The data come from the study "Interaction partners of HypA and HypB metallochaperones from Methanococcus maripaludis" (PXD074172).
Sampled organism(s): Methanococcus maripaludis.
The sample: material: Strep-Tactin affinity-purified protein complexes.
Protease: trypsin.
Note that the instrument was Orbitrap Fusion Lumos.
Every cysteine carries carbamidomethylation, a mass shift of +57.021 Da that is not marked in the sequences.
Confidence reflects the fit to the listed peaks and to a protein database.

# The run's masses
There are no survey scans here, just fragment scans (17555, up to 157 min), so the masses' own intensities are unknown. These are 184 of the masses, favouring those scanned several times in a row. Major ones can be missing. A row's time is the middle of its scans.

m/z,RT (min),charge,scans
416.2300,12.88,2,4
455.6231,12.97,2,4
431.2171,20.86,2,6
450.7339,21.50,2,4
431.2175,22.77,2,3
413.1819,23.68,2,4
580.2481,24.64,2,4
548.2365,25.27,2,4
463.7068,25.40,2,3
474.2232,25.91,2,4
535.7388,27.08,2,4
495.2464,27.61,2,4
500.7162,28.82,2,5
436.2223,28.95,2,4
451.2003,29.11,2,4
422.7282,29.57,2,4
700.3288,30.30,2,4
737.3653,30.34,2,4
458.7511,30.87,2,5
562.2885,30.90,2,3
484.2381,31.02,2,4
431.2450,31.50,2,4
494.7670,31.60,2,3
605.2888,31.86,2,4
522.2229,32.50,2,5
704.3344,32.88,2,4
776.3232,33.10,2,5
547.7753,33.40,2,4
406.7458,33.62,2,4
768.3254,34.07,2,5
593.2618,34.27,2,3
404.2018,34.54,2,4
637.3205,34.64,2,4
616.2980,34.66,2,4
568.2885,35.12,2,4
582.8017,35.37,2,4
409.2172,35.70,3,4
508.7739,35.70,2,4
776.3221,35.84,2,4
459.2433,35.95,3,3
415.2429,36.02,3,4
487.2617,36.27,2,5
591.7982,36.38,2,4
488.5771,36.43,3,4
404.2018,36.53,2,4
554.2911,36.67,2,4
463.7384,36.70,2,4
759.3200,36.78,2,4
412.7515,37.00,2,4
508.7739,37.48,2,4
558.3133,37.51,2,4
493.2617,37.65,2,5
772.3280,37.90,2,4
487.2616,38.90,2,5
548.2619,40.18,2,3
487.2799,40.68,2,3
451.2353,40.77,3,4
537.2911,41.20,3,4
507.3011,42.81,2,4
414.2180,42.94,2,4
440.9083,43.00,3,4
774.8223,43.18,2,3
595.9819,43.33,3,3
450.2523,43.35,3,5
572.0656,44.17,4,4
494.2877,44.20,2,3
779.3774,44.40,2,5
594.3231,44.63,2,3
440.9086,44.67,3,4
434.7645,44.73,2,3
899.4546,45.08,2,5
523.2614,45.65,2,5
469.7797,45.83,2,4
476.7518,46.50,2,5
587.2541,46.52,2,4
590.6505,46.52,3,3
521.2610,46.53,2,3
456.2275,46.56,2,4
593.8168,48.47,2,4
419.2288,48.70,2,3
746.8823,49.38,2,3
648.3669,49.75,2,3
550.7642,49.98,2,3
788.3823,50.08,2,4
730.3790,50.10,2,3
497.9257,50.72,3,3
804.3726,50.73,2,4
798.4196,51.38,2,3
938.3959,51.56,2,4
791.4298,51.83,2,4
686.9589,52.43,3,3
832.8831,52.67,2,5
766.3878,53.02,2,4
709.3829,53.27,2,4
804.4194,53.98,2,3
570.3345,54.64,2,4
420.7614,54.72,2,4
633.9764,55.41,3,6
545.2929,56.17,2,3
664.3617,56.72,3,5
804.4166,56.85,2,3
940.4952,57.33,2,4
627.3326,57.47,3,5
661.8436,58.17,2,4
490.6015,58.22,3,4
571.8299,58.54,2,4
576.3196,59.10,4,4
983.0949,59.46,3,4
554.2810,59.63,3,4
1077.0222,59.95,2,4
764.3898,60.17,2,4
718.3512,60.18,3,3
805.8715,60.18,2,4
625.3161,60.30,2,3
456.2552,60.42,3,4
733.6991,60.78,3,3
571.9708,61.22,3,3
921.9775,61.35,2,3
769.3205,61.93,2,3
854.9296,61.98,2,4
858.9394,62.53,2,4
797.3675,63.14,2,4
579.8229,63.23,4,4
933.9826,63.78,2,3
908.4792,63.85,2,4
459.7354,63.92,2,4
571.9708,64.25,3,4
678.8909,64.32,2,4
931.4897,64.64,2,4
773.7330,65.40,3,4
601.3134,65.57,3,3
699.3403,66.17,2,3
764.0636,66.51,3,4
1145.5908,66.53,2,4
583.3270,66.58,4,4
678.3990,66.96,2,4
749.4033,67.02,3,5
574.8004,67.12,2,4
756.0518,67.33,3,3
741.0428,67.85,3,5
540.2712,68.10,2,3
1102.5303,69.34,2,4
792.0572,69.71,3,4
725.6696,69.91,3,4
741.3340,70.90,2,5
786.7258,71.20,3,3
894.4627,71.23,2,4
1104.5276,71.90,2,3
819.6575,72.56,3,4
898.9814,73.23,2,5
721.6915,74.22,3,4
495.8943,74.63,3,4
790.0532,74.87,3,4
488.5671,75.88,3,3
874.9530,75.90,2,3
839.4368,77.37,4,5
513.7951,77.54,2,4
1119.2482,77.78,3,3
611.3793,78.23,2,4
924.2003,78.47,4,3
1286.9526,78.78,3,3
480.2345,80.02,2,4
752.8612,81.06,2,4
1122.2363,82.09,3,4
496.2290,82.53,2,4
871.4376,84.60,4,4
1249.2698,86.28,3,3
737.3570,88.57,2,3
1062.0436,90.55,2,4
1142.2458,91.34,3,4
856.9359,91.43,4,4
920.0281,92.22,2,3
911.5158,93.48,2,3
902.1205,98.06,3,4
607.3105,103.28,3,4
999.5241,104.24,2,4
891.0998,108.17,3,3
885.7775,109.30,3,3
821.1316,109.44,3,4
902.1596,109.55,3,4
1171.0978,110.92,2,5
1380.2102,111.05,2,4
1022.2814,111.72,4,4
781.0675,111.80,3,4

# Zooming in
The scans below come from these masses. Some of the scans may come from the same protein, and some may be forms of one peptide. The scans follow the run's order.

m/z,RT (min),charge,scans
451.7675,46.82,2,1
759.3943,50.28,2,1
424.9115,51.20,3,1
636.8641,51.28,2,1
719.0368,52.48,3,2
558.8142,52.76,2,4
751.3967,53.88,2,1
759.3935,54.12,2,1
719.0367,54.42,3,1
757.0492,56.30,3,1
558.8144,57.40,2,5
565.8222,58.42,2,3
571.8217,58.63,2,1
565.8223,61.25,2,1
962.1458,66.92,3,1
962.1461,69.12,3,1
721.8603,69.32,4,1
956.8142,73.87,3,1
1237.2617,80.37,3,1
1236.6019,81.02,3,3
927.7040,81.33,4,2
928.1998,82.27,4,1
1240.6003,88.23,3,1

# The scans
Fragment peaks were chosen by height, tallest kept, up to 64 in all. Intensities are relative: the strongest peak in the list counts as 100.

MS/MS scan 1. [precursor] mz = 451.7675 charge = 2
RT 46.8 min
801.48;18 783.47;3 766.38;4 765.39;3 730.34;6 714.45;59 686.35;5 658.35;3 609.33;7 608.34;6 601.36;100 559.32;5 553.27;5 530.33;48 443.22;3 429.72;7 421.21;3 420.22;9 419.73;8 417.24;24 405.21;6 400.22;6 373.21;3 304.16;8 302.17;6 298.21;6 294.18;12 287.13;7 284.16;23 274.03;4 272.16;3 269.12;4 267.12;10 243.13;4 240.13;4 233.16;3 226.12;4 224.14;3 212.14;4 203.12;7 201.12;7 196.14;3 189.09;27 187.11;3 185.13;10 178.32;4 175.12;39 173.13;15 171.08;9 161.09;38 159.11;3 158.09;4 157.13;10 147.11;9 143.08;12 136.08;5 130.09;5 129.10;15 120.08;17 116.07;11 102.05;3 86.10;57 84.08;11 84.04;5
Proposed peptide: TSLALLER - near certain
From: Methanogen extracellular protein (TIGR04279 family) (MMP0369, Q6M0A2)
Assignments: imm(E-H2O) (84.04) | imm(L/I) (86.10) | imm(E) (102.05) | LA-CO internal (157.13) | y1-NH3 (158.09) | a2 (161.09) | b2-H2O (171.08) | SL-CO internal (173.13) | y1 (175.12) | LA internal (185.13) | b2 (189.09) | SL internal (201.12) | LE internal (243.13) | SLA internal (272.16) | b3-H2O (284.16) | y2-NH3 (287.13) | LAL internal (298.21) | b3 (302.17) | y2 (304.16) | b4 (373.21) | y3-NH3 (400.22) | y3 (417.24) | y4 (530.33) | y5 (601.36) | y6 (714.45) | y7-H2O (783.47) | y7 (801.48)

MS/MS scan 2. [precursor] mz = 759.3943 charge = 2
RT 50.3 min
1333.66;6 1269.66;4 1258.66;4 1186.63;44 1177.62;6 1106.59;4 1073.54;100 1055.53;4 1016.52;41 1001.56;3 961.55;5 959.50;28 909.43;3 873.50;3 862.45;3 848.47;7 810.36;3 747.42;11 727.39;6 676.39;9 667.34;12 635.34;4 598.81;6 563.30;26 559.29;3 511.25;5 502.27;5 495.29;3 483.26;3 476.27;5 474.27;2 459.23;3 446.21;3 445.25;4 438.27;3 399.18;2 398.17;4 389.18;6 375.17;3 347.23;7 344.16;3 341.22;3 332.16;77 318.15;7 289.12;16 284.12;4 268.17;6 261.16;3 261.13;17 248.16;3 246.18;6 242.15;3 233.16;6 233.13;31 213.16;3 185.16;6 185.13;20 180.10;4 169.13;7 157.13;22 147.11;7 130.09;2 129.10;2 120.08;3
Proposed peptide: AIM[Oxidation]IGGPDAISETVK - near certain
From: Methanogen extracellular protein (TIGR04279 family) (MMP0369, Q6M0A2)
Assignments: y1-H2O (129.10) | y1-NH3 (130.09) | y1 (147.11) | a2 (157.13) | b2 (185.13) | IM[Oxidation]-CO internal (233.13) | y2 (246.18) | IM[Oxidation] internal (261.13) | b3-CH4SO (268.17) | PDA internal (284.12) | M[Oxidation]IG internal (318.15) | b3 (332.16) | y3 (347.23) | M[Oxidation]IGG internal (375.17) | b5-CH4SO (438.27) | b4 (445.25) | a5 (474.27) | y4 (476.27) | b6-CH4SO (495.29) | b5 (502.27) | b6 (559.29) | y5 (563.30) | y13-CH4SO²⁺ (635.34) | y13²⁺ (667.34) | y6 (676.39) | precursor-CH4SO²⁺ (727.39) | y7 (747.42) | y8 (862.45) | y9 (959.50) | y10 (1016.52) | y11-H2O (1055.53) | y11 (1073.54) | y12 (1186.63) | y13-CH4SO (1269.66) | y13 (1333.66)

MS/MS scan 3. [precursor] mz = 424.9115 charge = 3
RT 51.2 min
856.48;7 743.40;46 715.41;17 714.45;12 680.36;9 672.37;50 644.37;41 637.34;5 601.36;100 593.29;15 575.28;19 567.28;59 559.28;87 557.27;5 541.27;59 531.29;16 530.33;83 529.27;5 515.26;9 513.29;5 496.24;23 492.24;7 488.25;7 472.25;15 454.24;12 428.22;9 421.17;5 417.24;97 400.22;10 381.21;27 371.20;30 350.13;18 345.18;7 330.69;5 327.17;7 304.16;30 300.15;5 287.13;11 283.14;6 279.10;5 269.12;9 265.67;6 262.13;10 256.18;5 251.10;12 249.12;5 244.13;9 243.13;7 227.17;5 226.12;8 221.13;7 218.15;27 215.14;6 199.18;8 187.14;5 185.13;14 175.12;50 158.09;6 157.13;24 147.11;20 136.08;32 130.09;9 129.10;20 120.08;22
Against scan 1, the neutral mass is about 370.19 Da heavier. Recurring here: that scan's y1, y2, y3, y4, y5 and y6. Shifted by that mass: that scan's b2 to 559.28 (b5 here), b3 to 672.37 (b6 here), b4 to 743.40 (b7 here).
Proposed peptide: RVDTSLALLER - near certain
From: Methanogen extracellular protein (TIGR04279 family) (MMP0369, Q6M0A2)
Assignments: b2-NH3²⁺ (120.08) | LA-CO internal (157.13) | y1-NH3 (158.09) | y1 (175.12) | LA internal (185.13) | LL-CO internal (199.18) | LE-CO internal (215.14) | LL internal (227.17) | LE internal (243.13) | b2 (256.18) | y4²⁺ (265.67) | y2-NH3 (287.13) | y2 (304.16) | b3 (371.20) | y3-NH3 (400.22) | y3 (417.24) | b4-H2O (454.24) | b4 (472.25) | y4 (530.33) | a5 (531.29) | b5-H2O (541.27) | b5 (559.28) | y5 (601.36) | a6 (644.37) | b6 (672.37) | y6 (714.45) | a7 (715.41) | b7 (743.40) | b8 (856.48)

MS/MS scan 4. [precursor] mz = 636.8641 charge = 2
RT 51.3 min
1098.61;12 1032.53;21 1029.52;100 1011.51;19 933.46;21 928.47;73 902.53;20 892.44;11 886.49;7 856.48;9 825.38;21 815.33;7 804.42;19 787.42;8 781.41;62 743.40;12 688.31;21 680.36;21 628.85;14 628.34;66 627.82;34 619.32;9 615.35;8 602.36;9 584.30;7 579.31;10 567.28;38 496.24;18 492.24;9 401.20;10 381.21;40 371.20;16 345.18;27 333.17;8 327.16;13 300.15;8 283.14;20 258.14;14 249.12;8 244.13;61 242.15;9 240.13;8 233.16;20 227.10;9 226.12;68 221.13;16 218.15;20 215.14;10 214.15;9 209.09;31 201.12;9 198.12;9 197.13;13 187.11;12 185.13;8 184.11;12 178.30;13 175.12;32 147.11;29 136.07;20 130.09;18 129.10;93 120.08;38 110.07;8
Proposed peptide: RVDTSLALLER - toss-up
From: Methanogen extracellular protein (TIGR04279 family) (MMP0369, Q6M0A2), if the peptide is right
Assignments: y1 (175.12) | b3 (371.20) | b7 (743.40) | b8 (856.48) | y8 (902.53) | b10 (1098.61)

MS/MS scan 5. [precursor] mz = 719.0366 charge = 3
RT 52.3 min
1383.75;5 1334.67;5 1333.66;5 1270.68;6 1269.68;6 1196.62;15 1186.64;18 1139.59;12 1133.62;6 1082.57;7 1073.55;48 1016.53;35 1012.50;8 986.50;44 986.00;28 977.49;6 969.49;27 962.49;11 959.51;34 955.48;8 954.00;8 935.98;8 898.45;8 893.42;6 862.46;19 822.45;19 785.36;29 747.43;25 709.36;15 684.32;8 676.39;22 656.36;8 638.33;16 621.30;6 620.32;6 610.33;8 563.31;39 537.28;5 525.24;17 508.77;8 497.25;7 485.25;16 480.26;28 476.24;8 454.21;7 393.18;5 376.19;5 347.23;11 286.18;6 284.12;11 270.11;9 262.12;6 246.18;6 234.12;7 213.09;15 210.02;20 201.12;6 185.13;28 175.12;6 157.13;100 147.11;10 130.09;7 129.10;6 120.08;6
Against scan 2, this peptide measures about 637.31 Da heavier. The peaks in common include that scan's y6, y7, y8, y9, y10, y11, y12 and y13. Shifted by that mass, divided by the ion's charge: scan 2's b3 to 969.49 (b10 here), b4 to 1082.57 (b11 here), b5 to 1139.59 (b12 here), b6 to 1196.62 (b13 here), y13²⁺ to 986.00 (y20²⁺ here).
Proposed peptide: AITGASHAIM[Oxidation]IGGPDAISETVK - near certain
From: Methanogen extracellular protein (TIGR04279 family) (MMP0369, Q6M0A2)
Assignments: y1-H2O (129.10) | y1-NH3 (130.09) | y1 (147.11) | a2 (157.13) | b2 (185.13) | IS internal (201.12) | PD internal (213.09) | y2 (246.18) | GPD internal (270.11) | PDA internal (284.12) | b3 (286.18) | y3 (347.23) | b10-H2O²⁺ (476.24) | y9²⁺ (480.26) | b10²⁺ (485.25) | y10²⁺ (508.77) | y11²⁺ (537.28) | y5 (563.31) | a7 (610.33) | b7-H2O (620.32) | b7 (638.33) | y6 (676.39) | b8 (709.36) | y7 (747.43) | b9 (822.45) | y8 (862.46) | y18-NH3²⁺ (898.45) | y20-CH4SO²⁺ (954.00) | b20²⁺ (955.48) | y9 (959.51) | b10 (969.49) | y20-NH3²⁺ (977.49) | y20²⁺ (986.00) | y20²⁺ M+1 (986.50) | y10 (1016.53) | y11 (1073.55) | b11 (1082.57) | b12 (1139.59) | y12 (1186.64) | b13 (1196.62) | y13 (1333.66) | y13 M+1 (1334.67)

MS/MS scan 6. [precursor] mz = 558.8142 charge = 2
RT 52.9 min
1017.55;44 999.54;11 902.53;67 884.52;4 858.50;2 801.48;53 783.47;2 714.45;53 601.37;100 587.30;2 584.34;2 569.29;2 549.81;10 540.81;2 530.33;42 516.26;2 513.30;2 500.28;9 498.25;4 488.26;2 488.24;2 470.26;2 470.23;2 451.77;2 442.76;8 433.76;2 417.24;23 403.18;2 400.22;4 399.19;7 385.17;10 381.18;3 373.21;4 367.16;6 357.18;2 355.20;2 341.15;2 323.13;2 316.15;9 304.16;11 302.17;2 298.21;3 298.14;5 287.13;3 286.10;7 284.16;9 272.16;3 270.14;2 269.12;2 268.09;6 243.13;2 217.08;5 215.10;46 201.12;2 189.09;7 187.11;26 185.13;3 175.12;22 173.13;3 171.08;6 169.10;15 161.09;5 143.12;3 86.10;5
Relative to scan 3, this peptide measures about 156.10 Da lighter. The peaks in common include scan 3's y1, y2, y3, y4, y5 and y6. Moved by the same mass: scan 3's b3 to 215.10 (b2 here), b4 to 316.15 (b3 here), b5 to 403.18 (b4 here), b6 to 516.26 (b5 here), b7 to 587.30 (b6 here).
Proposed peptide: VDTSLALLER - near certain
From: Methanogen extracellular protein (TIGR04279 family) (MMP0369, Q6M0A2)
Assignments: imm(L/I) (86.10) | TS-CO internal (161.09) | TS-H2O internal (171.08) | SL-CO internal (173.13) | y1 (175.12) | LA internal (185.13) | a2 (187.11) | TS internal (189.09) | SL internal (201.12) | b2 (215.10) | DT internal (217.08) | LE internal (243.13) | SLA internal (272.16) | TSL-H2O internal (284.16) | y2-NH3 (287.13) | b3-H2O (298.14) | LAL internal (298.21) | TSL internal (302.17) | y2 (304.16) | b3 (316.15) | TSLA internal (373.21) | b4-H2O (385.17) | y3-NH3 (400.22) | b4 (403.18) | y3 (417.24) | y8-H2O²⁺ (442.76) | y8²⁺ (451.77) | b5-H2O (498.25) | y9-H2O²⁺ (500.28) | y4-NH3 (513.30) | b5 (516.26) | y4 (530.33) | precursor-H2O²⁺ (549.81) | b6-H2O (569.29) | y5-NH3 (584.34) | b6 (587.30) | y5 (601.37) | y6 (714.45) | y7-H2O (783.47) | y7 (801.48) | y8-H2O (884.52) | y8 (902.53) | y9-H2O (999.54) | y9 (1017.55)

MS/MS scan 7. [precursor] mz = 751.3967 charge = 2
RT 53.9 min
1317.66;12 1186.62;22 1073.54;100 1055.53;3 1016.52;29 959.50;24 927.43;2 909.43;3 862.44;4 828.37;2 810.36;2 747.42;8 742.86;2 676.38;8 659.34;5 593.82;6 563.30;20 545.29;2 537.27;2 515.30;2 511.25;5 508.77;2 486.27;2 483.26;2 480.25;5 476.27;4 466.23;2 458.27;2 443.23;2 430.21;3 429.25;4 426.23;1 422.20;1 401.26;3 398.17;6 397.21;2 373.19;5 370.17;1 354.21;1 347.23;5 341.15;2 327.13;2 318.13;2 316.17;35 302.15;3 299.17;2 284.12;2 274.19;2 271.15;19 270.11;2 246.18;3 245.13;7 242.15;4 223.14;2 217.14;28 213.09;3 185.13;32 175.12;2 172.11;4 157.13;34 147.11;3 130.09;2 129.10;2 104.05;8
Against scan 2, this peptide measures about 16.00 Da lighter. The peaks in common include scan 2's y5, y6, y7, y8, y9, y10, y11 and y12. Moved by the same mass, divided by the ion's charge: scan 2's b3 to 316.17, b4 to 429.25, b5 to 486.27, y13 to 1317.66, y13²⁺ to 659.34.
Proposed peptide: AIMIGGPDAISETVK - near certain
From: Methanogen extracellular protein (TIGR04279 family) (MMP0369, Q6M0A2)
Assignments: imm(M) (104.05) | y1-H2O (129.10) | y1-NH3 (130.09) | y1 (147.11) | a2 (157.13) | b2 (185.13) | PD internal (213.09) | IM-CO internal (217.14) | IM internal (245.13) | y2 (246.18) | GPD internal (270.11) | PDA internal (284.12) | MIG internal (302.15) | b3 (316.17) | SET internal (318.13) | GGPD internal (327.13) | GPDA internal (341.15) | y3 (347.23) | PDAI internal (397.21) | a4 (401.26) | b4 (429.25) | y4 (476.27) | y9²⁺ (480.25) | b5 (486.27) | y10²⁺ (508.77) | y11²⁺ (537.27) | y5-H2O (545.29) | y5 (563.30) | y12²⁺ (593.82) | y13²⁺ (659.34) | y6 (676.38) | y7 (747.42) | y8 (862.44) | y9 (959.50) | y10 (1016.52) | y11-H2O (1055.53) | y11 (1073.54) | y12 (1186.62) | y13 (1317.66)

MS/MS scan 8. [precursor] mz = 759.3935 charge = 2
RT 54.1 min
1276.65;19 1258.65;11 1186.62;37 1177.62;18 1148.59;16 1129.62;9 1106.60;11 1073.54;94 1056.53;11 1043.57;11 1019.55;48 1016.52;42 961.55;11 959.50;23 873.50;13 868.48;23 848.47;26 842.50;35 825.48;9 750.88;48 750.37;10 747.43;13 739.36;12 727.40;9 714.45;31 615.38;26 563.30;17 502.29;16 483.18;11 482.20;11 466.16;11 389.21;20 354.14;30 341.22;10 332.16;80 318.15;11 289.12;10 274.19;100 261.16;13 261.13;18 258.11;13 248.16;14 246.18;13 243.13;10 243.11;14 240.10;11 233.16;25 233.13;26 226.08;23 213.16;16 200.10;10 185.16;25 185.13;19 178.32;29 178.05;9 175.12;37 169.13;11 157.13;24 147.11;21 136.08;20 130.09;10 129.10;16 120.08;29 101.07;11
Same precursor as scan 2, but 4 min later. The peaks in common include that scan's y1, y2, y5, y7, y9, y10, y11 and y12.
Proposed peptide: AIM[Oxidation]IGGPDAISETVK - near certain
From: Methanogen extracellular protein (TIGR04279 family) (MMP0369, Q6M0A2)
Assignments: y1-H2O (129.10) | y1-NH3 (130.09) | y1 (147.11) | a2 (157.13) | b2 (185.13) | y2 (246.18) | M[Oxidation]IG internal (318.15) | b3 (332.16) | y5 (563.30) | precursor-CH4SO²⁺ (727.40) | y7 (747.43) | precursor-NH3²⁺ (750.88) | y9 (959.50) | y10 (1016.52) | y11 (1073.54) | y12 (1186.62)

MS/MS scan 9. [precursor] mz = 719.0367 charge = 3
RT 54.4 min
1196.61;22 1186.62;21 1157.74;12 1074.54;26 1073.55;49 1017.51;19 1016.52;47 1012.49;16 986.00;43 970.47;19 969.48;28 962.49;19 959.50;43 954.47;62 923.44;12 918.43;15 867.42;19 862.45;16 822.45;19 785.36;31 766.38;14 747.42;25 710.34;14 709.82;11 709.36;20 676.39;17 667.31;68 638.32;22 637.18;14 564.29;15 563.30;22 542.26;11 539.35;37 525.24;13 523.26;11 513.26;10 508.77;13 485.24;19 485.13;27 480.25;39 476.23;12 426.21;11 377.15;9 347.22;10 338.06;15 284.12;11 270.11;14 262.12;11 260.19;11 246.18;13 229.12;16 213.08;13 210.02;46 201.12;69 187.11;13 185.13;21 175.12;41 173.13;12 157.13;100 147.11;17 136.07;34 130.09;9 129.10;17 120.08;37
The same precursor as scan 5, but 2 min later. Shared peaks include that scan's y8, y9, y9²⁺, y10, y10²⁺, y11, y12 and y20²⁺.
Proposed peptide: AITGASHAIM[Oxidation]IGGPDAISETVK - near certain
From: Methanogen extracellular protein (TIGR04279 family) (MMP0369, Q6M0A2)
Assignments: y1-H2O (129.10) | y1-NH3 (130.09) | y1 (147.11) | a2 (157.13) | IS-CO internal (173.13) | b2 (185.13) | IS internal (201.12) | PD internal (213.08) | y2 (246.18) | GPD internal (270.11) | PDA internal (284.12) | y3 (347.22) | b10-H2O²⁺ (476.23) | y9²⁺ (480.25) | b10²⁺ (485.24) | y10²⁺ (508.77) | y5 (563.30) | b7 (638.32) | y6 (676.39) | b8 (709.36) | y7 (747.42) | b9 (822.45) | y8 (862.45) | y9 (959.50) | b10 (969.48) | y20²⁺ (986.00) | y10 (1016.52) | y11 (1073.55) | y12 (1186.62) | b13 (1196.61)

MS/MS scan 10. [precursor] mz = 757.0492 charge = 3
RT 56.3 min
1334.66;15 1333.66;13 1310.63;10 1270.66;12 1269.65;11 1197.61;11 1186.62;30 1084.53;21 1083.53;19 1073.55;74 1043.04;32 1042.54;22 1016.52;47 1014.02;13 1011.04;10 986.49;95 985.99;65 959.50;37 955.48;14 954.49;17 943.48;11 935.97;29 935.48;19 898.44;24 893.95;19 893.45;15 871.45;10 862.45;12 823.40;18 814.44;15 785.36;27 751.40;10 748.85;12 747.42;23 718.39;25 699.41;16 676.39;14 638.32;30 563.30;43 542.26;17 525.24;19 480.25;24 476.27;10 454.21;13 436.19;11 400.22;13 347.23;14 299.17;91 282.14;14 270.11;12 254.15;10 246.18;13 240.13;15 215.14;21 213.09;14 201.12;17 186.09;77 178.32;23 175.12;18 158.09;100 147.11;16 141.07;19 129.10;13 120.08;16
Relative to scan 9, the neutral mass is about 114.04 Da heavier. Shared peaks include scan 9's y7, y8, y9, y9²⁺, y10, y11, y12 and y20²⁺. Moved by the same mass, divided by the ion's charge: that scan's b2 to 299.17 (b3 here), b8 to 823.40 (b9 here), b10 to 1083.53 (b11 here), b10²⁺ to 542.26 (b11²⁺ here).
Proposed peptide: NAITGASHAIM[Oxidation]IGGPDAISETVK - near certain
From: Methanogen extracellular protein (TIGR04279 family) (MMP0369, Q6M0A2)
Assignments: y1-H2O (129.10) | y1 (147.11) | a2 (158.09) | b2 (186.09) | IS internal (201.12) | PD internal (213.09) | IT internal (215.14) | y2 (246.18) | GPD internal (270.11) | b3-NH3 (282.14) | b3 (299.17) | y3 (347.23) | b4 (400.22) | y4 (476.27) | y9²⁺ (480.25) | b11²⁺ (542.26) | y5 (563.30) | y6 (676.39) | y7 (747.42) | b9 (823.40) | y8 (862.45) | y17²⁺ (871.45) | y18-NH3²⁺ (898.44) | y19²⁺ (935.48) | y19²⁺ M+1 (935.97) | y9 (959.50) | y20²⁺ (985.99) | y20²⁺ M+1 (986.49) | y10 (1016.52) | y21²⁺ (1042.54) | y21²⁺ M+1 (1043.04) | y11 (1073.55) | b11 (1083.53) | b11 M+1 (1084.53) | y12 (1186.62) | y13 (1333.66) | y13 M+1 (1334.66)

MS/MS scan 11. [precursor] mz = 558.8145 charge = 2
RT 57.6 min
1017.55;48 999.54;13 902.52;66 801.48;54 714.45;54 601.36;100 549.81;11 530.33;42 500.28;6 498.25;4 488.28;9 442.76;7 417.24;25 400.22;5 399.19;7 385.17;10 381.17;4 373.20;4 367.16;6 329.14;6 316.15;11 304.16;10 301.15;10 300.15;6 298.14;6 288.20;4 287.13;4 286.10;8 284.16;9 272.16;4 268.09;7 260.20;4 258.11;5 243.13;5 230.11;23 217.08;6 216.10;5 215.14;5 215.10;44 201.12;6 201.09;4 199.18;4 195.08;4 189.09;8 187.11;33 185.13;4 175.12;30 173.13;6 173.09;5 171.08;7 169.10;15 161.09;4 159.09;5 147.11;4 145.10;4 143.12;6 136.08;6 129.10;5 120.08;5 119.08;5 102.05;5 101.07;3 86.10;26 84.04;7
The same precursor as scan 6, but 5 min later. Shared peaks include scan 6's y2, y3, y4, y5, y6, y7, y8 and y9.
Proposed peptide: VDTSLALLER - near certain
From: Methanogen extracellular protein (TIGR04279 family) (MMP0369, Q6M0A2)
Assignments: imm(E-H2O) (84.04) | imm(L/I) (86.10) | imm(E) (102.05) | TS-CO internal (161.09) | TS-H2O internal (171.08) | SL-CO internal (173.13) | y1 (175.12) | LA internal (185.13) | a2 (187.11) | TS internal (189.09) | SL internal (201.12) | b2 (215.10) | LE-CO internal (215.14) | DT internal (217.08) | LE internal (243.13) | SLA internal (272.16) | y2-NH3 (287.13) | b3-H2O (298.14) | y2 (304.16) | b3 (316.15) | TSLA internal (373.20) | b4-H2O (385.17) | y3-NH3 (400.22) | y3 (417.24) | y8-H2O²⁺ (442.76) | b5-H2O (498.25) | y9-H2O²⁺ (500.28) | y4 (530.33) | precursor-H2O²⁺ (549.81) | y5 (601.36) | y6 (714.45) | y7 (801.48) | y8 (902.52) | y9-H2O (999.54) | y9 (1017.55)

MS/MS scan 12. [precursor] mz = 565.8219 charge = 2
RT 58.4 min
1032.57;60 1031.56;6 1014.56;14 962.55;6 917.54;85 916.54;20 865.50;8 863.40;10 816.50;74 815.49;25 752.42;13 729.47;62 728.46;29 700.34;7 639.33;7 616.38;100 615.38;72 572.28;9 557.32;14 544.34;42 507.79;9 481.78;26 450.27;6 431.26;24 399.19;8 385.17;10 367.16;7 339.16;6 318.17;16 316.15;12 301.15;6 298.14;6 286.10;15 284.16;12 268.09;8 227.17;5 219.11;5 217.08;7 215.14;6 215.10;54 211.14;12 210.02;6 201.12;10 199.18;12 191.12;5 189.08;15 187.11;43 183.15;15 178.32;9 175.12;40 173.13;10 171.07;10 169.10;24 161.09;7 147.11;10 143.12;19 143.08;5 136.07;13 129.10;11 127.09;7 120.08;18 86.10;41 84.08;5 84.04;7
Against scan 11, the neutral mass is about 14.01 Da heavier. Shared peaks include scan 11's b2, b3 and y1. Moved by the same mass: that scan's y2 to 318.17, y3 to 431.26, y4 to 544.34, y5 to 615.38, y6 to 728.46.
Proposed peptide: VDTSLALLE[Methyl]R - very likely
From: Methanogen extracellular protein (TIGR04279 family) (MMP0369, Q6M0A2)
Assignments: imm(L/I) (86.10) | y1 (175.12) | a2 (187.11) | b2 (215.10) | b3-H2O (298.14) | y2-NH3 (301.15) | b3 (316.15) | y2 (318.17) | b4-H2O (385.17) | y3 (431.26) | y4 (544.34) | y5 (615.38) | y6 (728.46) | y7 (815.49) | y8 (916.54) | y9 (1031.56)

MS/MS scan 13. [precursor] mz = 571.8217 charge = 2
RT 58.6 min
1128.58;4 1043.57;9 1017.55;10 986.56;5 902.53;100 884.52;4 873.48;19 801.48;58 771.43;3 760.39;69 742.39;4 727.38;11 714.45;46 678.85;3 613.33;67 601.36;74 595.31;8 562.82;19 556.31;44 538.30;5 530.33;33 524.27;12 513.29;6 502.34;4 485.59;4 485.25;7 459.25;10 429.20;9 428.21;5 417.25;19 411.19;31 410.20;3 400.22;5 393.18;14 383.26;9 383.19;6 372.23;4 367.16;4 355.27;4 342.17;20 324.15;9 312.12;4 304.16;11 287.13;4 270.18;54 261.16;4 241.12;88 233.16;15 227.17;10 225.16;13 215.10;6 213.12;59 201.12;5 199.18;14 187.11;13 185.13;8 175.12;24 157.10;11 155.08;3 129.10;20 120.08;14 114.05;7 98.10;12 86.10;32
Relative to scan 11, this peptide measures about 26.01 Da heavier. Shared peaks include that scan's y2, y3, y4, y5, y6, y7, y8 and y9. Shifted by that mass: scan 11's b2 to 241.12, b3 to 342.17.
Proposed peptide: [Delta:H(2)C(2)]-VDTSLALLER - very likely
From: Methanogen extracellular protein (TIGR04279 family) (MMP0369, Q6M0A2)
Assignments: imm(L/I) (86.10) | a1 (98.10) | y1 (175.12) | LA internal (185.13) | LL-CO internal (199.18) | SL internal (201.12) | a2 (213.12) | LL internal (227.17) | b2 (241.12) | y2-NH3 (287.13) | y2 (304.16) | b3-H2O (324.15) | b3 (342.17) | y3-NH3 (400.22) | b4-H2O (411.19) | y3 (417.25) | b4 (429.20) | b5-H2O (524.27) | y4 (530.33) | precursor-H2O²⁺ (562.82) | y5 (601.36) | y6 (714.45) | y7 (801.48) | y8-H2O (884.52) | y8 (902.53) | y9 (1017.55)

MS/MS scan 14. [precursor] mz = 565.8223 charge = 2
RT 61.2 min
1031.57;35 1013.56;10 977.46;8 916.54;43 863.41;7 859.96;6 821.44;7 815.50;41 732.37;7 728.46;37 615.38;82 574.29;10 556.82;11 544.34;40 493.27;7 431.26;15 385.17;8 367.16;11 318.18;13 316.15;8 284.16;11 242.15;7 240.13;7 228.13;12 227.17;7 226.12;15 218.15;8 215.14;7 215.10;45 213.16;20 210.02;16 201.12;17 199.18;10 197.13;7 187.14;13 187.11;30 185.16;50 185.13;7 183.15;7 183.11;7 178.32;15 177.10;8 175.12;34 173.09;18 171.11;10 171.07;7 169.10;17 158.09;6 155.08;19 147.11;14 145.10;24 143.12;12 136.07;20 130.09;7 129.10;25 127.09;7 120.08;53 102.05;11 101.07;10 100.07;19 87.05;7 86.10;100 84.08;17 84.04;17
The same precursor as scan 12, but 3 min later. Recurring here: that scan's y2, y3, y4, y5, y6, y7, y8 and y9.
Proposed peptide: VDTSLALLE[Methyl]R - very likely
From: Methanogen extracellular protein (TIGR04279 family) (MMP0369, Q6M0A2)
Assignments: imm(L/I) (86.10) | y1-NH3 (158.09) | y1 (175.12) | SL-H2O internal (183.11) | LA internal (185.13) | a2 (187.11) | LL-CO internal (199.18) | SL internal (201.12) | b2 (215.10) | LL internal (227.17) | b3 (316.15) | y2 (318.18) | b4-H2O (385.17) | y3 (431.26) | y4 (544.34) | precursor-H2O²⁺ (556.82) | y5 (615.38) | y6 (728.46) | y7 (815.50) | y8 (916.54) | y9-H2O (1013.56) | y9 (1031.57)

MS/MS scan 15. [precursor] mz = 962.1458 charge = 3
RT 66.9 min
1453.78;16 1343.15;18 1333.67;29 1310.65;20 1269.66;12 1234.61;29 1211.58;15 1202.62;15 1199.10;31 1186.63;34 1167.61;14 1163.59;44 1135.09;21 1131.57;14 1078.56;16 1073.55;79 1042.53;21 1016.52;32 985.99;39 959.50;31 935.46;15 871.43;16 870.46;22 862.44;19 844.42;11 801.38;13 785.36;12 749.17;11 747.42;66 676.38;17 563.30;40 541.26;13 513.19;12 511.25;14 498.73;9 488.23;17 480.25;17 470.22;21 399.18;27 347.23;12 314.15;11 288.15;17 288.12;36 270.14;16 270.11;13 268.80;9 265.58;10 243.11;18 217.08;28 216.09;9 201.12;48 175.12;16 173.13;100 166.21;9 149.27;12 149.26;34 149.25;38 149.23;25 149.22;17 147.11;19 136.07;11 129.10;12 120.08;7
Compared with scan 10, the neutral mass is about 615.29 Da heavier. Recurring here: scan 10's y10, y11, y12, y13, y17²⁺, y19²⁺, y20²⁺ and y21²⁺. Moved by the same mass: scan 10's b2 to 801.38 (b9 here).
Proposed peptide: SLSEAAGNAITGASHAIM[Oxidation]IGGPDAISETVK - near certain
From: Methanogen extracellular protein (TIGR04279 family) (MMP0369, Q6M0A2)
Assignments: y1-H2O (129.10) | y1 (147.11) | a2 (173.13) | b2 (201.12) | SE internal (217.08) | AGN internal (243.11) | GPD internal (270.11) | b3-H2O (270.14) | SEA internal (288.12) | b3 (288.15) | AAGN internal (314.15) | y3 (347.23) | b4-H2O (399.18) | b5-H2O (470.22) | y9²⁺ (480.25) | b5 (488.23) | b6-H2O (541.26) | y5 (563.30) | y6 (676.38) | y7 (747.42) | b9 (801.38) | y8 (862.44) | y17²⁺ (871.43) | y19²⁺ (935.46) | y9 (959.50) | y20²⁺ (985.99) | y10 (1016.52) | y21²⁺ (1042.53) | y11 (1073.55) | y23²⁺ (1135.09) | y24²⁺ (1163.59) | y12 (1186.63) | y25²⁺ (1199.10) | y26-CH4SO²⁺ (1202.62) | y26²⁺ (1234.61) | y13-CH4SO (1269.66) | y13 (1333.67) | y15-CH4SO (1453.78)

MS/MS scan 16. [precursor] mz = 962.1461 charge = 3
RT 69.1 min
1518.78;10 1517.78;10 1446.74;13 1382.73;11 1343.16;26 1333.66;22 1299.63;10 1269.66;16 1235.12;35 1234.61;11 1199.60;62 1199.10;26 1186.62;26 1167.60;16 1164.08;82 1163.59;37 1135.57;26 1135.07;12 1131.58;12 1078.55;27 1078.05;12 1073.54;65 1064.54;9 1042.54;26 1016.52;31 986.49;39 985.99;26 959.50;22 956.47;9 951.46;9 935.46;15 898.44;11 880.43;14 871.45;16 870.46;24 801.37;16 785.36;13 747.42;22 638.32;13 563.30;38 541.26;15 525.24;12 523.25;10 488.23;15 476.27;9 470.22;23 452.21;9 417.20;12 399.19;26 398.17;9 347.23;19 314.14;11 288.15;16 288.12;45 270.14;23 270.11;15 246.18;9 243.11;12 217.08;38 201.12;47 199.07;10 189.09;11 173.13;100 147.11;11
The same precursor as scan 15, but 2 min later. The peaks in common include that scan's y13, y19²⁺, y20²⁺, y21²⁺, y23²⁺, y24²⁺, y25²⁺ and y26²⁺.
Proposed peptide: SLSEAAGNAITGASHAIM[Oxidation]IGGPDAISETVK - near certain
From: Methanogen extracellular protein (TIGR04279 family) (MMP0369, Q6M0A2)
Assignments: y1 (147.11) | a2 (173.13) | SE-CO internal (189.09) | SE-H2O internal (199.07) | b2 (201.12) | SE internal (217.08) | AGN internal (243.11) | y2 (246.18) | GPD internal (270.11) | b3-H2O (270.14) | SEA internal (288.12) | b3 (288.15) | AAGN internal (314.14) | y3 (347.23) | b4-H2O (399.19) | b4 (417.20) | b5-H2O (470.22) | y4 (476.27) | b5 (488.23) | b6-H2O (541.26) | y5 (563.30) | y7 (747.42) | b9 (801.37) | y18-NH3²⁺ (898.44) | y19²⁺ (935.46) | precursor-NH3³⁺ (956.47) | y9 (959.50) | y20²⁺ (985.99) | y20²⁺ M+1 (986.49) | y10 (1016.52) | y21²⁺ (1042.54) | y11 (1073.54) | y22²⁺ (1078.05) | y22²⁺ M+1 (1078.55) | y23²⁺ (1135.07) | y23²⁺ M+1 (1135.57) | y24²⁺ (1163.59) | y24²⁺ M+1 (1164.08) | y12 (1186.62) | y25²⁺ (1199.10) | y25²⁺ M+1 (1199.60) | y26²⁺ (1234.61) | y13-CH4SO (1269.66) | y13 (1333.66) | y14 (1446.74) | y15 (1517.78) | y15 M+1 (1518.78)

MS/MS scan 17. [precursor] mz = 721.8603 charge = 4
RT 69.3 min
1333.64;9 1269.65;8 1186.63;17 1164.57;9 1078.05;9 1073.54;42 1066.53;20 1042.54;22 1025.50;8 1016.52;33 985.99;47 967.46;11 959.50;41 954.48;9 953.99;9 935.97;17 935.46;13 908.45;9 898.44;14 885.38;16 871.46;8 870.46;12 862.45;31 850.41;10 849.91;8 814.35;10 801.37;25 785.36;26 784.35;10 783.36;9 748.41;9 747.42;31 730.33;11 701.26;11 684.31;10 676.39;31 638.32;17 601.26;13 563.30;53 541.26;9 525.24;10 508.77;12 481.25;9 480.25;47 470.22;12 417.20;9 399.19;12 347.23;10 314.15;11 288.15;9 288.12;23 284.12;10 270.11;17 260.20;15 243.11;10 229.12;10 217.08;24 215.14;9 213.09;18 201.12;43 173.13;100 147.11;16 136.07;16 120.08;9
The same neutral mass as scan 15, in a different charge state, but 2 min later. The peaks in common include scan 15's y9, y9²⁺, y10, y11, y12, y19²⁺, y20²⁺ and y21²⁺.
Proposed peptide: SLSEAAGNAITGASHAIM[Oxidation]IGGPDAISETVK - very likely or SLSEAAGNAITGASH[Oxidation]AIMIGGPDAISETVK - long shot
The peaks do not settle the modification site.
From: Methanogen extracellular protein (TIGR04279 family) (MMP0369, Q6M0A2)
Assignments (best match): y1 (147.11) | a2 (173.13) | b2 (201.12) | PD internal (213.09) | IT internal (215.14) | SE internal (217.08) | AGN internal (243.11) | GPD internal (270.11) | PDA internal (284.12) | SEA internal (288.12) | b3 (288.15) | AAGN internal (314.15) | y3 (347.23) | b4-H2O (399.19) | b4 (417.20) | b5-H2O (470.22) | y9²⁺ (480.25) | y10²⁺ (508.77) | b6-H2O (541.26) | y5 (563.30) | y6 (676.39) | b8 (730.33) | y7 (747.42) | b9-H2O (783.36) | b9 (801.37) | b18²⁺ (849.91) | b18²⁺ M+1 (850.41) | y8 (862.45) | y18-NH3²⁺ (898.44) | y19²⁺ (935.46) | y19²⁺ M+1 (935.97) | y20-CH4SO²⁺ (953.99) | y9 (959.50) | y20²⁺ (985.99) | y10 (1016.52) | y21²⁺ (1042.54) | y11 (1073.54) | y22²⁺ (1078.05) | y12 (1186.63) | y28-H2O²⁺ (1333.64)

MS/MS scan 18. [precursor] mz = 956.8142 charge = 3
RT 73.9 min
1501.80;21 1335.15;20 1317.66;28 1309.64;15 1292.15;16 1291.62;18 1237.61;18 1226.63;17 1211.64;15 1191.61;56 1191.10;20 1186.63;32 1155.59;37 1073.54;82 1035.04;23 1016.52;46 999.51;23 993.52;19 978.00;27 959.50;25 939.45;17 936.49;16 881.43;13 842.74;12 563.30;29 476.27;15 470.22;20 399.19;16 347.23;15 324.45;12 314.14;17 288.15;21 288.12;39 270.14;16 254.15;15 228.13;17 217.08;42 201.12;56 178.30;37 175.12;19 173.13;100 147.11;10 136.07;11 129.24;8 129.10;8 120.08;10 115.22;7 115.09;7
Against scan 17, this peptide measures about 15.99 Da lighter. Shared peaks include that scan's b3, y1, y3, y5, y9, y10, y11 and y12. Moved by the same mass, divided by the ion's charge: scan 17's y20²⁺ to 978.00.
Proposed peptide: SLSEAAGNAITGASHAIMIGGPDAISETVK - near certain
From: Methanogen extracellular protein (TIGR04279 family) (MMP0369, Q6M0A2)
Assignments: y1-H2O (129.10) | y1 (147.11) | a2 (173.13) | b2 (201.12) | SE internal (217.08) | IGG internal (228.13) | b3-H2O (270.14) | SEA internal (288.12) | b3 (288.15) | AAGN internal (314.14) | y3 (347.23) | b4-H2O (399.19) | b5-H2O (470.22) | y4 (476.27) | y5 (563.30) | y9 (959.50) | y20²⁺ (978.00) | y10-NH3 (999.51) | y10 (1016.52) | y11 (1073.54) | y24²⁺ (1155.59) | y12 (1186.63) | y25²⁺ (1191.10) | y25²⁺ M+1 (1191.61) | y26²⁺ (1226.63) | y13 (1317.66) | y15 (1501.80)

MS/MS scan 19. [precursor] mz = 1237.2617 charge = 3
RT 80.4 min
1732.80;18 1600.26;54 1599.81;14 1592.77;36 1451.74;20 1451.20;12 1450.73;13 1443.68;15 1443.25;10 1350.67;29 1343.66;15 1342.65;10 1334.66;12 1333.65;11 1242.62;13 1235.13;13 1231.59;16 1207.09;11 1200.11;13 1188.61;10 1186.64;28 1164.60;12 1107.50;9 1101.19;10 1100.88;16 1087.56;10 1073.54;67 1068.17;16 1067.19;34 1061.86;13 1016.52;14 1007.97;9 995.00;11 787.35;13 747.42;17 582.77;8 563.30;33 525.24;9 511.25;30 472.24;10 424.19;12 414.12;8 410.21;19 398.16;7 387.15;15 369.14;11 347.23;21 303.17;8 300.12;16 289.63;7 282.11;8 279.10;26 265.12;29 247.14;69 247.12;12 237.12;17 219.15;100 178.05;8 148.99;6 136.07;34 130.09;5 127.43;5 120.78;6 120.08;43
Proposed peptide: FVYTPSDSLSEAAGNAITGASH[Oxidation]AIM[Oxidation]IGGPDAISETVK - long shot
From: Methanogen extracellular protein (TIGR04279 family) (MMP0369, Q6M0A2), if the peptide is right
Assignments: imm(F) (120.08) | y1-NH3 (130.09) | imm(Y) (136.07) | a2 (219.15) | YT-CO internal (237.12) | b2 (247.14) | YT internal (265.12) | PSD-H2O internal (282.11) | PSD internal (300.12) | y3 (347.23) | PSDS internal (387.15) | b3 (410.21) | b4 (511.25) | y5 (563.30) | y7 (747.42) | y10 (1016.52) | y11 (1073.54) | y12 (1186.64) | y25²⁺ (1207.09) | precursor-NH3³⁺ (1231.59) | y26²⁺ (1242.62) | y13 (1333.65) | y13 M+1 (1334.66) | y28²⁺ (1350.67) | y30²⁺ (1450.73) | y33²⁺ (1600.26) | b35²⁺ (1732.80)

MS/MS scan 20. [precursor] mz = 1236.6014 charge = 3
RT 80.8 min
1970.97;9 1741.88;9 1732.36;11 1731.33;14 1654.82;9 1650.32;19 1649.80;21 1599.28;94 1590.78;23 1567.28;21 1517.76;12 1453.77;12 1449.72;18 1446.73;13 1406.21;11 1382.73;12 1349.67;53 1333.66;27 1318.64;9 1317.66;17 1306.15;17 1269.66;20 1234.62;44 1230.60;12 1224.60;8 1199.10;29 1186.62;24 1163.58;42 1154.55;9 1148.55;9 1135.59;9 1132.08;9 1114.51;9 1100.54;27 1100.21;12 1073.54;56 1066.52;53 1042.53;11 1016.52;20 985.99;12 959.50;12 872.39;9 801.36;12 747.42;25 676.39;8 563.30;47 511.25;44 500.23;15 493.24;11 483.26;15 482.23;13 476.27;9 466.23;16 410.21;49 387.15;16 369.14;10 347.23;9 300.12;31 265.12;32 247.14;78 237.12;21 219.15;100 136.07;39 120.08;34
Against scan 16, the neutral mass is about 823.37 Da heavier. Shared peaks include scan 16's y12, y13, y14, y20²⁺, y21²⁺, y24²⁺, y25²⁺ and y26²⁺.
Proposed peptide: FVYTPSDSLSE[Methyl]AAGNAITGASHAIM[Oxidation]IGGPDAISETVK - very likely
From: Methanogen extracellular protein (TIGR04279 family) (MMP0369, Q6M0A2)
Assignments: imm(F) (120.08) | imm(Y) (136.07) | a2 (219.15) | YT-CO internal (237.12) | b2 (247.14) | YT internal (265.12) | PSD internal (300.12) | y3 (347.23) | PSDS internal (387.15) | b3 (410.21) | y4 (476.27) | a4 (483.26) | b4-H2O (493.24) | PSDSL internal (500.23) | b4 (511.25) | y5 (563.30) | y6 (676.39) | y7 (747.42) | y9 (959.50) | y20²⁺ (985.99) | y10 (1016.52) | y21²⁺ (1042.53) | y11 (1073.54) | y34³⁺ (1100.21) | y34³⁺ M+1 (1100.54) | y35³⁺ (1154.55) | y24²⁺ (1163.58) | y12 (1186.62) | y25²⁺ (1199.10) | precursor-H2O³⁺ (1230.60) | y26²⁺ (1234.62) | y13-CH4SO (1269.66) | y27²⁺ (1306.15) | y28-CH4SO²⁺ (1317.66) | y13 (1333.66) | y28²⁺ (1349.67) | y29²⁺ (1406.21) | y14 (1446.73) | y30²⁺ (1449.72) | y15-CH4SO (1453.77) | y33-CH4SO²⁺ (1567.28) | y33-NH3²⁺ (1590.78) | y33²⁺ (1599.28) | y34²⁺ (1649.80) | y16 (1654.82) | y35²⁺ (1731.33) | y17 (1741.88) | y20 (1970.97)

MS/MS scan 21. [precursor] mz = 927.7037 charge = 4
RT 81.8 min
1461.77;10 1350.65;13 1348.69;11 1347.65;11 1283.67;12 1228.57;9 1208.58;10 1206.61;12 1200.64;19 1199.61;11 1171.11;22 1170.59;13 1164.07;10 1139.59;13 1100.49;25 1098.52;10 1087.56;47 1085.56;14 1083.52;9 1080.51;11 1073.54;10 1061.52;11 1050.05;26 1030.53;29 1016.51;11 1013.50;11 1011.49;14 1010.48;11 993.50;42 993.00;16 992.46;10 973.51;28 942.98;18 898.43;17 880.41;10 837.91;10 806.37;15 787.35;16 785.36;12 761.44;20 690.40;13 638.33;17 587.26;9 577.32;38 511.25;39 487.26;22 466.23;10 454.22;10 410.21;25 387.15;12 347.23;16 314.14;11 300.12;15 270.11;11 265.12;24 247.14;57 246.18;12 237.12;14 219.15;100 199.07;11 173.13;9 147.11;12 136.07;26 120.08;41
Proposed peptide: FVYTPSDSLSEAAGNAITGASHAIM[Oxidation]IGGPDAISE[Methyl]TVK - long shot
From: Methanogen extracellular protein (TIGR04279 family) (MMP0369, Q6M0A2), if the peptide is right
Assignments: imm(F) (120.08) | imm(Y) (136.07) | y1 (147.11) | a2 (219.15) | YT-CO internal (237.12) | y2 (246.18) | b2 (247.14) | YT internal (265.12) | GPD internal (270.11) | PSD internal (300.12) | y3 (347.23) | PSDS internal (387.15) | b3 (410.21) | y9²⁺ (487.26) | b4 (511.25) | y5 (577.32) | PSDSLS internal (587.26) | y6 (690.40) | y7 (761.44) | y9 (973.51) | b9-H2O (992.46) | y20²⁺ (993.00) | b9 (1010.48) | y10-NH3 (1013.50) | y10 (1030.53) | b22-NH3²⁺ (1080.51) | y11 (1087.56) | y24²⁺ (1170.59) | y12 (1200.64)

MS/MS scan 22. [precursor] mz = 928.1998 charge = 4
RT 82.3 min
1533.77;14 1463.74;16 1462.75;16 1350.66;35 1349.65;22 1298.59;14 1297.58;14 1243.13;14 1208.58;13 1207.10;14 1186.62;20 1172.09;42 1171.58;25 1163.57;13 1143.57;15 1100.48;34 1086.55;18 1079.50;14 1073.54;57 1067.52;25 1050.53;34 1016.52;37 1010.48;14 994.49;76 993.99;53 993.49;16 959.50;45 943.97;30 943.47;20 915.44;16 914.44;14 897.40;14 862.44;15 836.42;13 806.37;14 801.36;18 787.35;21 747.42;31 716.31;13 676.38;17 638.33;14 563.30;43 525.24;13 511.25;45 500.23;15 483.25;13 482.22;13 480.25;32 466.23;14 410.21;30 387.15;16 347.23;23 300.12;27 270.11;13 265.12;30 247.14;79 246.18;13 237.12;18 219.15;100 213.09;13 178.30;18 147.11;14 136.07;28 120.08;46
Relative to scan 18, the neutral mass is about 841.35 Da heavier. Shared peaks include scan 18's y1, y3, y5, y9, y10, y11 and y12.
Proposed peptide: FVYTPSDSLSEAAGNAITGASHAIM[Dioxidation]IGGPDAISETVK - very likely
From: Methanogen extracellular protein (TIGR04279 family) (MMP0369, Q6M0A2)
Assignments: imm(F) (120.08) | imm(Y) (136.07) | y1 (147.11) | PD internal (213.09) | a2 (219.15) | YT-CO internal (237.12) | y2 (246.18) | b2 (247.14) | YT internal (265.12) | GPD internal (270.11) | PSD internal (300.12) | y3 (347.23) | PSDS internal (387.15) | b3 (410.21) | y9²⁺ (480.25) | PSDSL internal (500.23) | b4 (511.25) | y5 (563.30) | y6 (676.38) | y7 (747.42) | y8 (862.44) | b8 (897.40) | y19²⁺ (943.47) | y19²⁺ M+1 (943.97) | y9 (959.50) | y20²⁺ (993.99) | y20²⁺ M+1 (994.49) | b9 (1010.48) | y10 (1016.52) | y21²⁺ (1050.53) | y11 (1073.54) | b10-H2O (1079.50) | y24²⁺ (1171.58) | y24²⁺ M+1 (1172.09) | y12 (1186.62) | y25²⁺ (1207.10) | b12 (1297.58) | b12 M+1 (1298.59) | y13 (1349.65) | y28²⁺ (1350.66) | y14 (1462.75) | y14 M+1 (1463.74) | y15 (1533.77)

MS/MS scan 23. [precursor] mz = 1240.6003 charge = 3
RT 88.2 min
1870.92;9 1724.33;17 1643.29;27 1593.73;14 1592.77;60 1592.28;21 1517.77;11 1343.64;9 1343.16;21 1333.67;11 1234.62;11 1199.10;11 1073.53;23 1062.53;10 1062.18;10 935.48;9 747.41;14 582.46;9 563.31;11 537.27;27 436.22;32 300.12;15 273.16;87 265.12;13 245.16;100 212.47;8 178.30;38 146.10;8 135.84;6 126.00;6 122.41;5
Proposed peptide: [Delta:H(2)C(2)]-FVYTPSDSLSEAAGNAITGASHAIM[Oxidation]IGGPDAISETVK - toss-up
From: Methanogen extracellular protein (TIGR04279 family) (MMP0369, Q6M0A2), if the peptide is right
Assignments: a1 (146.10) | a2 (245.16) | YT internal (265.12) | b2 (273.16) | PSD internal (300.12) | b3 (436.22) | b4 (537.27) | y5 (563.31) | y7 (747.41) | y19²⁺ (935.48) | y11 (1073.53) | y25²⁺ (1199.10) | y26²⁺ (1234.62) | y13 (1333.67) | b27-H2O²⁺ (1343.64) | y15 (1517.77) | y33²⁺ (1592.28) | y33²⁺ M+1 (1592.77) | y35²⁺ (1724.33)

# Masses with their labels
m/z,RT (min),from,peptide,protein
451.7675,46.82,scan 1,TSLALLER,Methanogen extracellular protein (TIGR04279 family) (Q6M0A2)
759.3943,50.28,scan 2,AIM[Oxidation]IGGPDAISETVK,Methanogen extracellular protein (TIGR04279 family) (Q6M0A2)
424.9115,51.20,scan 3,RVDTSLALLER,Methanogen extracellular protein (TIGR04279 family) (Q6M0A2)
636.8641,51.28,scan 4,RVDTSLALLER (only a guess),"Methanogen extracellular protein (TIGR04279 family) (Q6M0A2), if the peptide is right"
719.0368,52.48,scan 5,AITGASHAIM[Oxidation]IGGPDAISETVK,Methanogen extracellular protein (TIGR04279 family) (Q6M0A2)
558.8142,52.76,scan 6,VDTSLALLER,Methanogen extracellular protein (TIGR04279 family) (Q6M0A2)
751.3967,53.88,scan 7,AIMIGGPDAISETVK,Methanogen extracellular protein (TIGR04279 family) (Q6M0A2)
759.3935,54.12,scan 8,AIM[Oxidation]IGGPDAISETVK,Methanogen extracellular protein (TIGR04279 family) (Q6M0A2)
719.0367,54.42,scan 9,AITGASHAIM[Oxidation]IGGPDAISETVK,Methanogen extracellular protein (TIGR04279 family) (Q6M0A2)
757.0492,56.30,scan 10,NAITGASHAIM[Oxidation]IGGPDAISETVK,Methanogen extracellular protein (TIGR04279 family) (Q6M0A2)
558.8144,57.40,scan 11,VDTSLALLER,Methanogen extracellular protein (TIGR04279 family) (Q6M0A2)
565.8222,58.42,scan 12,VDTSLALLE[Methyl]R,Methanogen extracellular protein (TIGR04279 family) (Q6M0A2)
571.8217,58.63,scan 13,[Delta:H(2)C(2)]-VDTSLALLER,Methanogen extracellular protein (TIGR04279 family) (Q6M0A2)
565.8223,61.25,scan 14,VDTSLALLE[Methyl]R,Methanogen extracellular protein (TIGR04279 family) (Q6M0A2)
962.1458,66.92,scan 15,SLSEAAGNAITGASHAIM[Oxidation]IGGPDAISETVK,Methanogen extracellular protein (TIGR04279 family) (Q6M0A2)
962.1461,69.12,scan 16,SLSEAAGNAITGASHAIM[Oxidation]IGGPDAISETVK,Methanogen extracellular protein (TIGR04279 family) (Q6M0A2)
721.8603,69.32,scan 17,SLSEAAGNAITGASHAIM[Oxidation]IGGPDAISETVK (site uncertain),Methanogen extracellular protein (TIGR04279 family) (Q6M0A2)
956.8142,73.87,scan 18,SLSEAAGNAITGASHAIMIGGPDAISETVK,Methanogen extracellular protein (TIGR04279 family) (Q6M0A2)
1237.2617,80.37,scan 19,FVYTPSDSLSEAAGNAITGASH[Oxidation]AIM[Oxidation]IGGPDAISETVK (only a guess),"Methanogen extracellular protein (TIGR04279 family) (Q6M0A2), if the peptide is right"
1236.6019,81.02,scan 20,FVYTPSDSLSE[Methyl]AAGNAITGASHAIM[Oxidation]IGGPDAISETVK,Methanogen extracellular protein (TIGR04279 family) (Q6M0A2)
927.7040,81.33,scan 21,FVYTPSDSLSEAAGNAITGASHAIM[Oxidation]IGGPDAISE[Methyl]TVK (only a guess),"Methanogen extracellular protein (TIGR04279 family) (Q6M0A2), if the peptide is right"
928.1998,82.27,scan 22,FVYTPSDSLSEAAGNAITGASHAIM[Dioxidation]IGGPDAISETVK,Methanogen extracellular protein (TIGR04279 family) (Q6M0A2)
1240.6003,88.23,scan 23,[Delta:H(2)C(2)]-FVYTPSDSLSEAAGNAITGASHAIM[Oxidation]IGGPDAISETVK (only a guess),"Methanogen extracellular protein (TIGR04279 family) (Q6M0A2), if the peptide is right"

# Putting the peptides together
- Scans 1, 2, 3, 5, 6, 7, 8, 9, 10, 11, 12, 13, 14, 15, 16, 17, 18, 20 and 22: 8 peptides of Methanogen extracellular protein (TIGR04279 family) (MMP0369, Q6M0A2). These scans cover residues 51-87 and 105-115 of its 654 residues. Scans 4, 19, 21 and 23 may belong here too.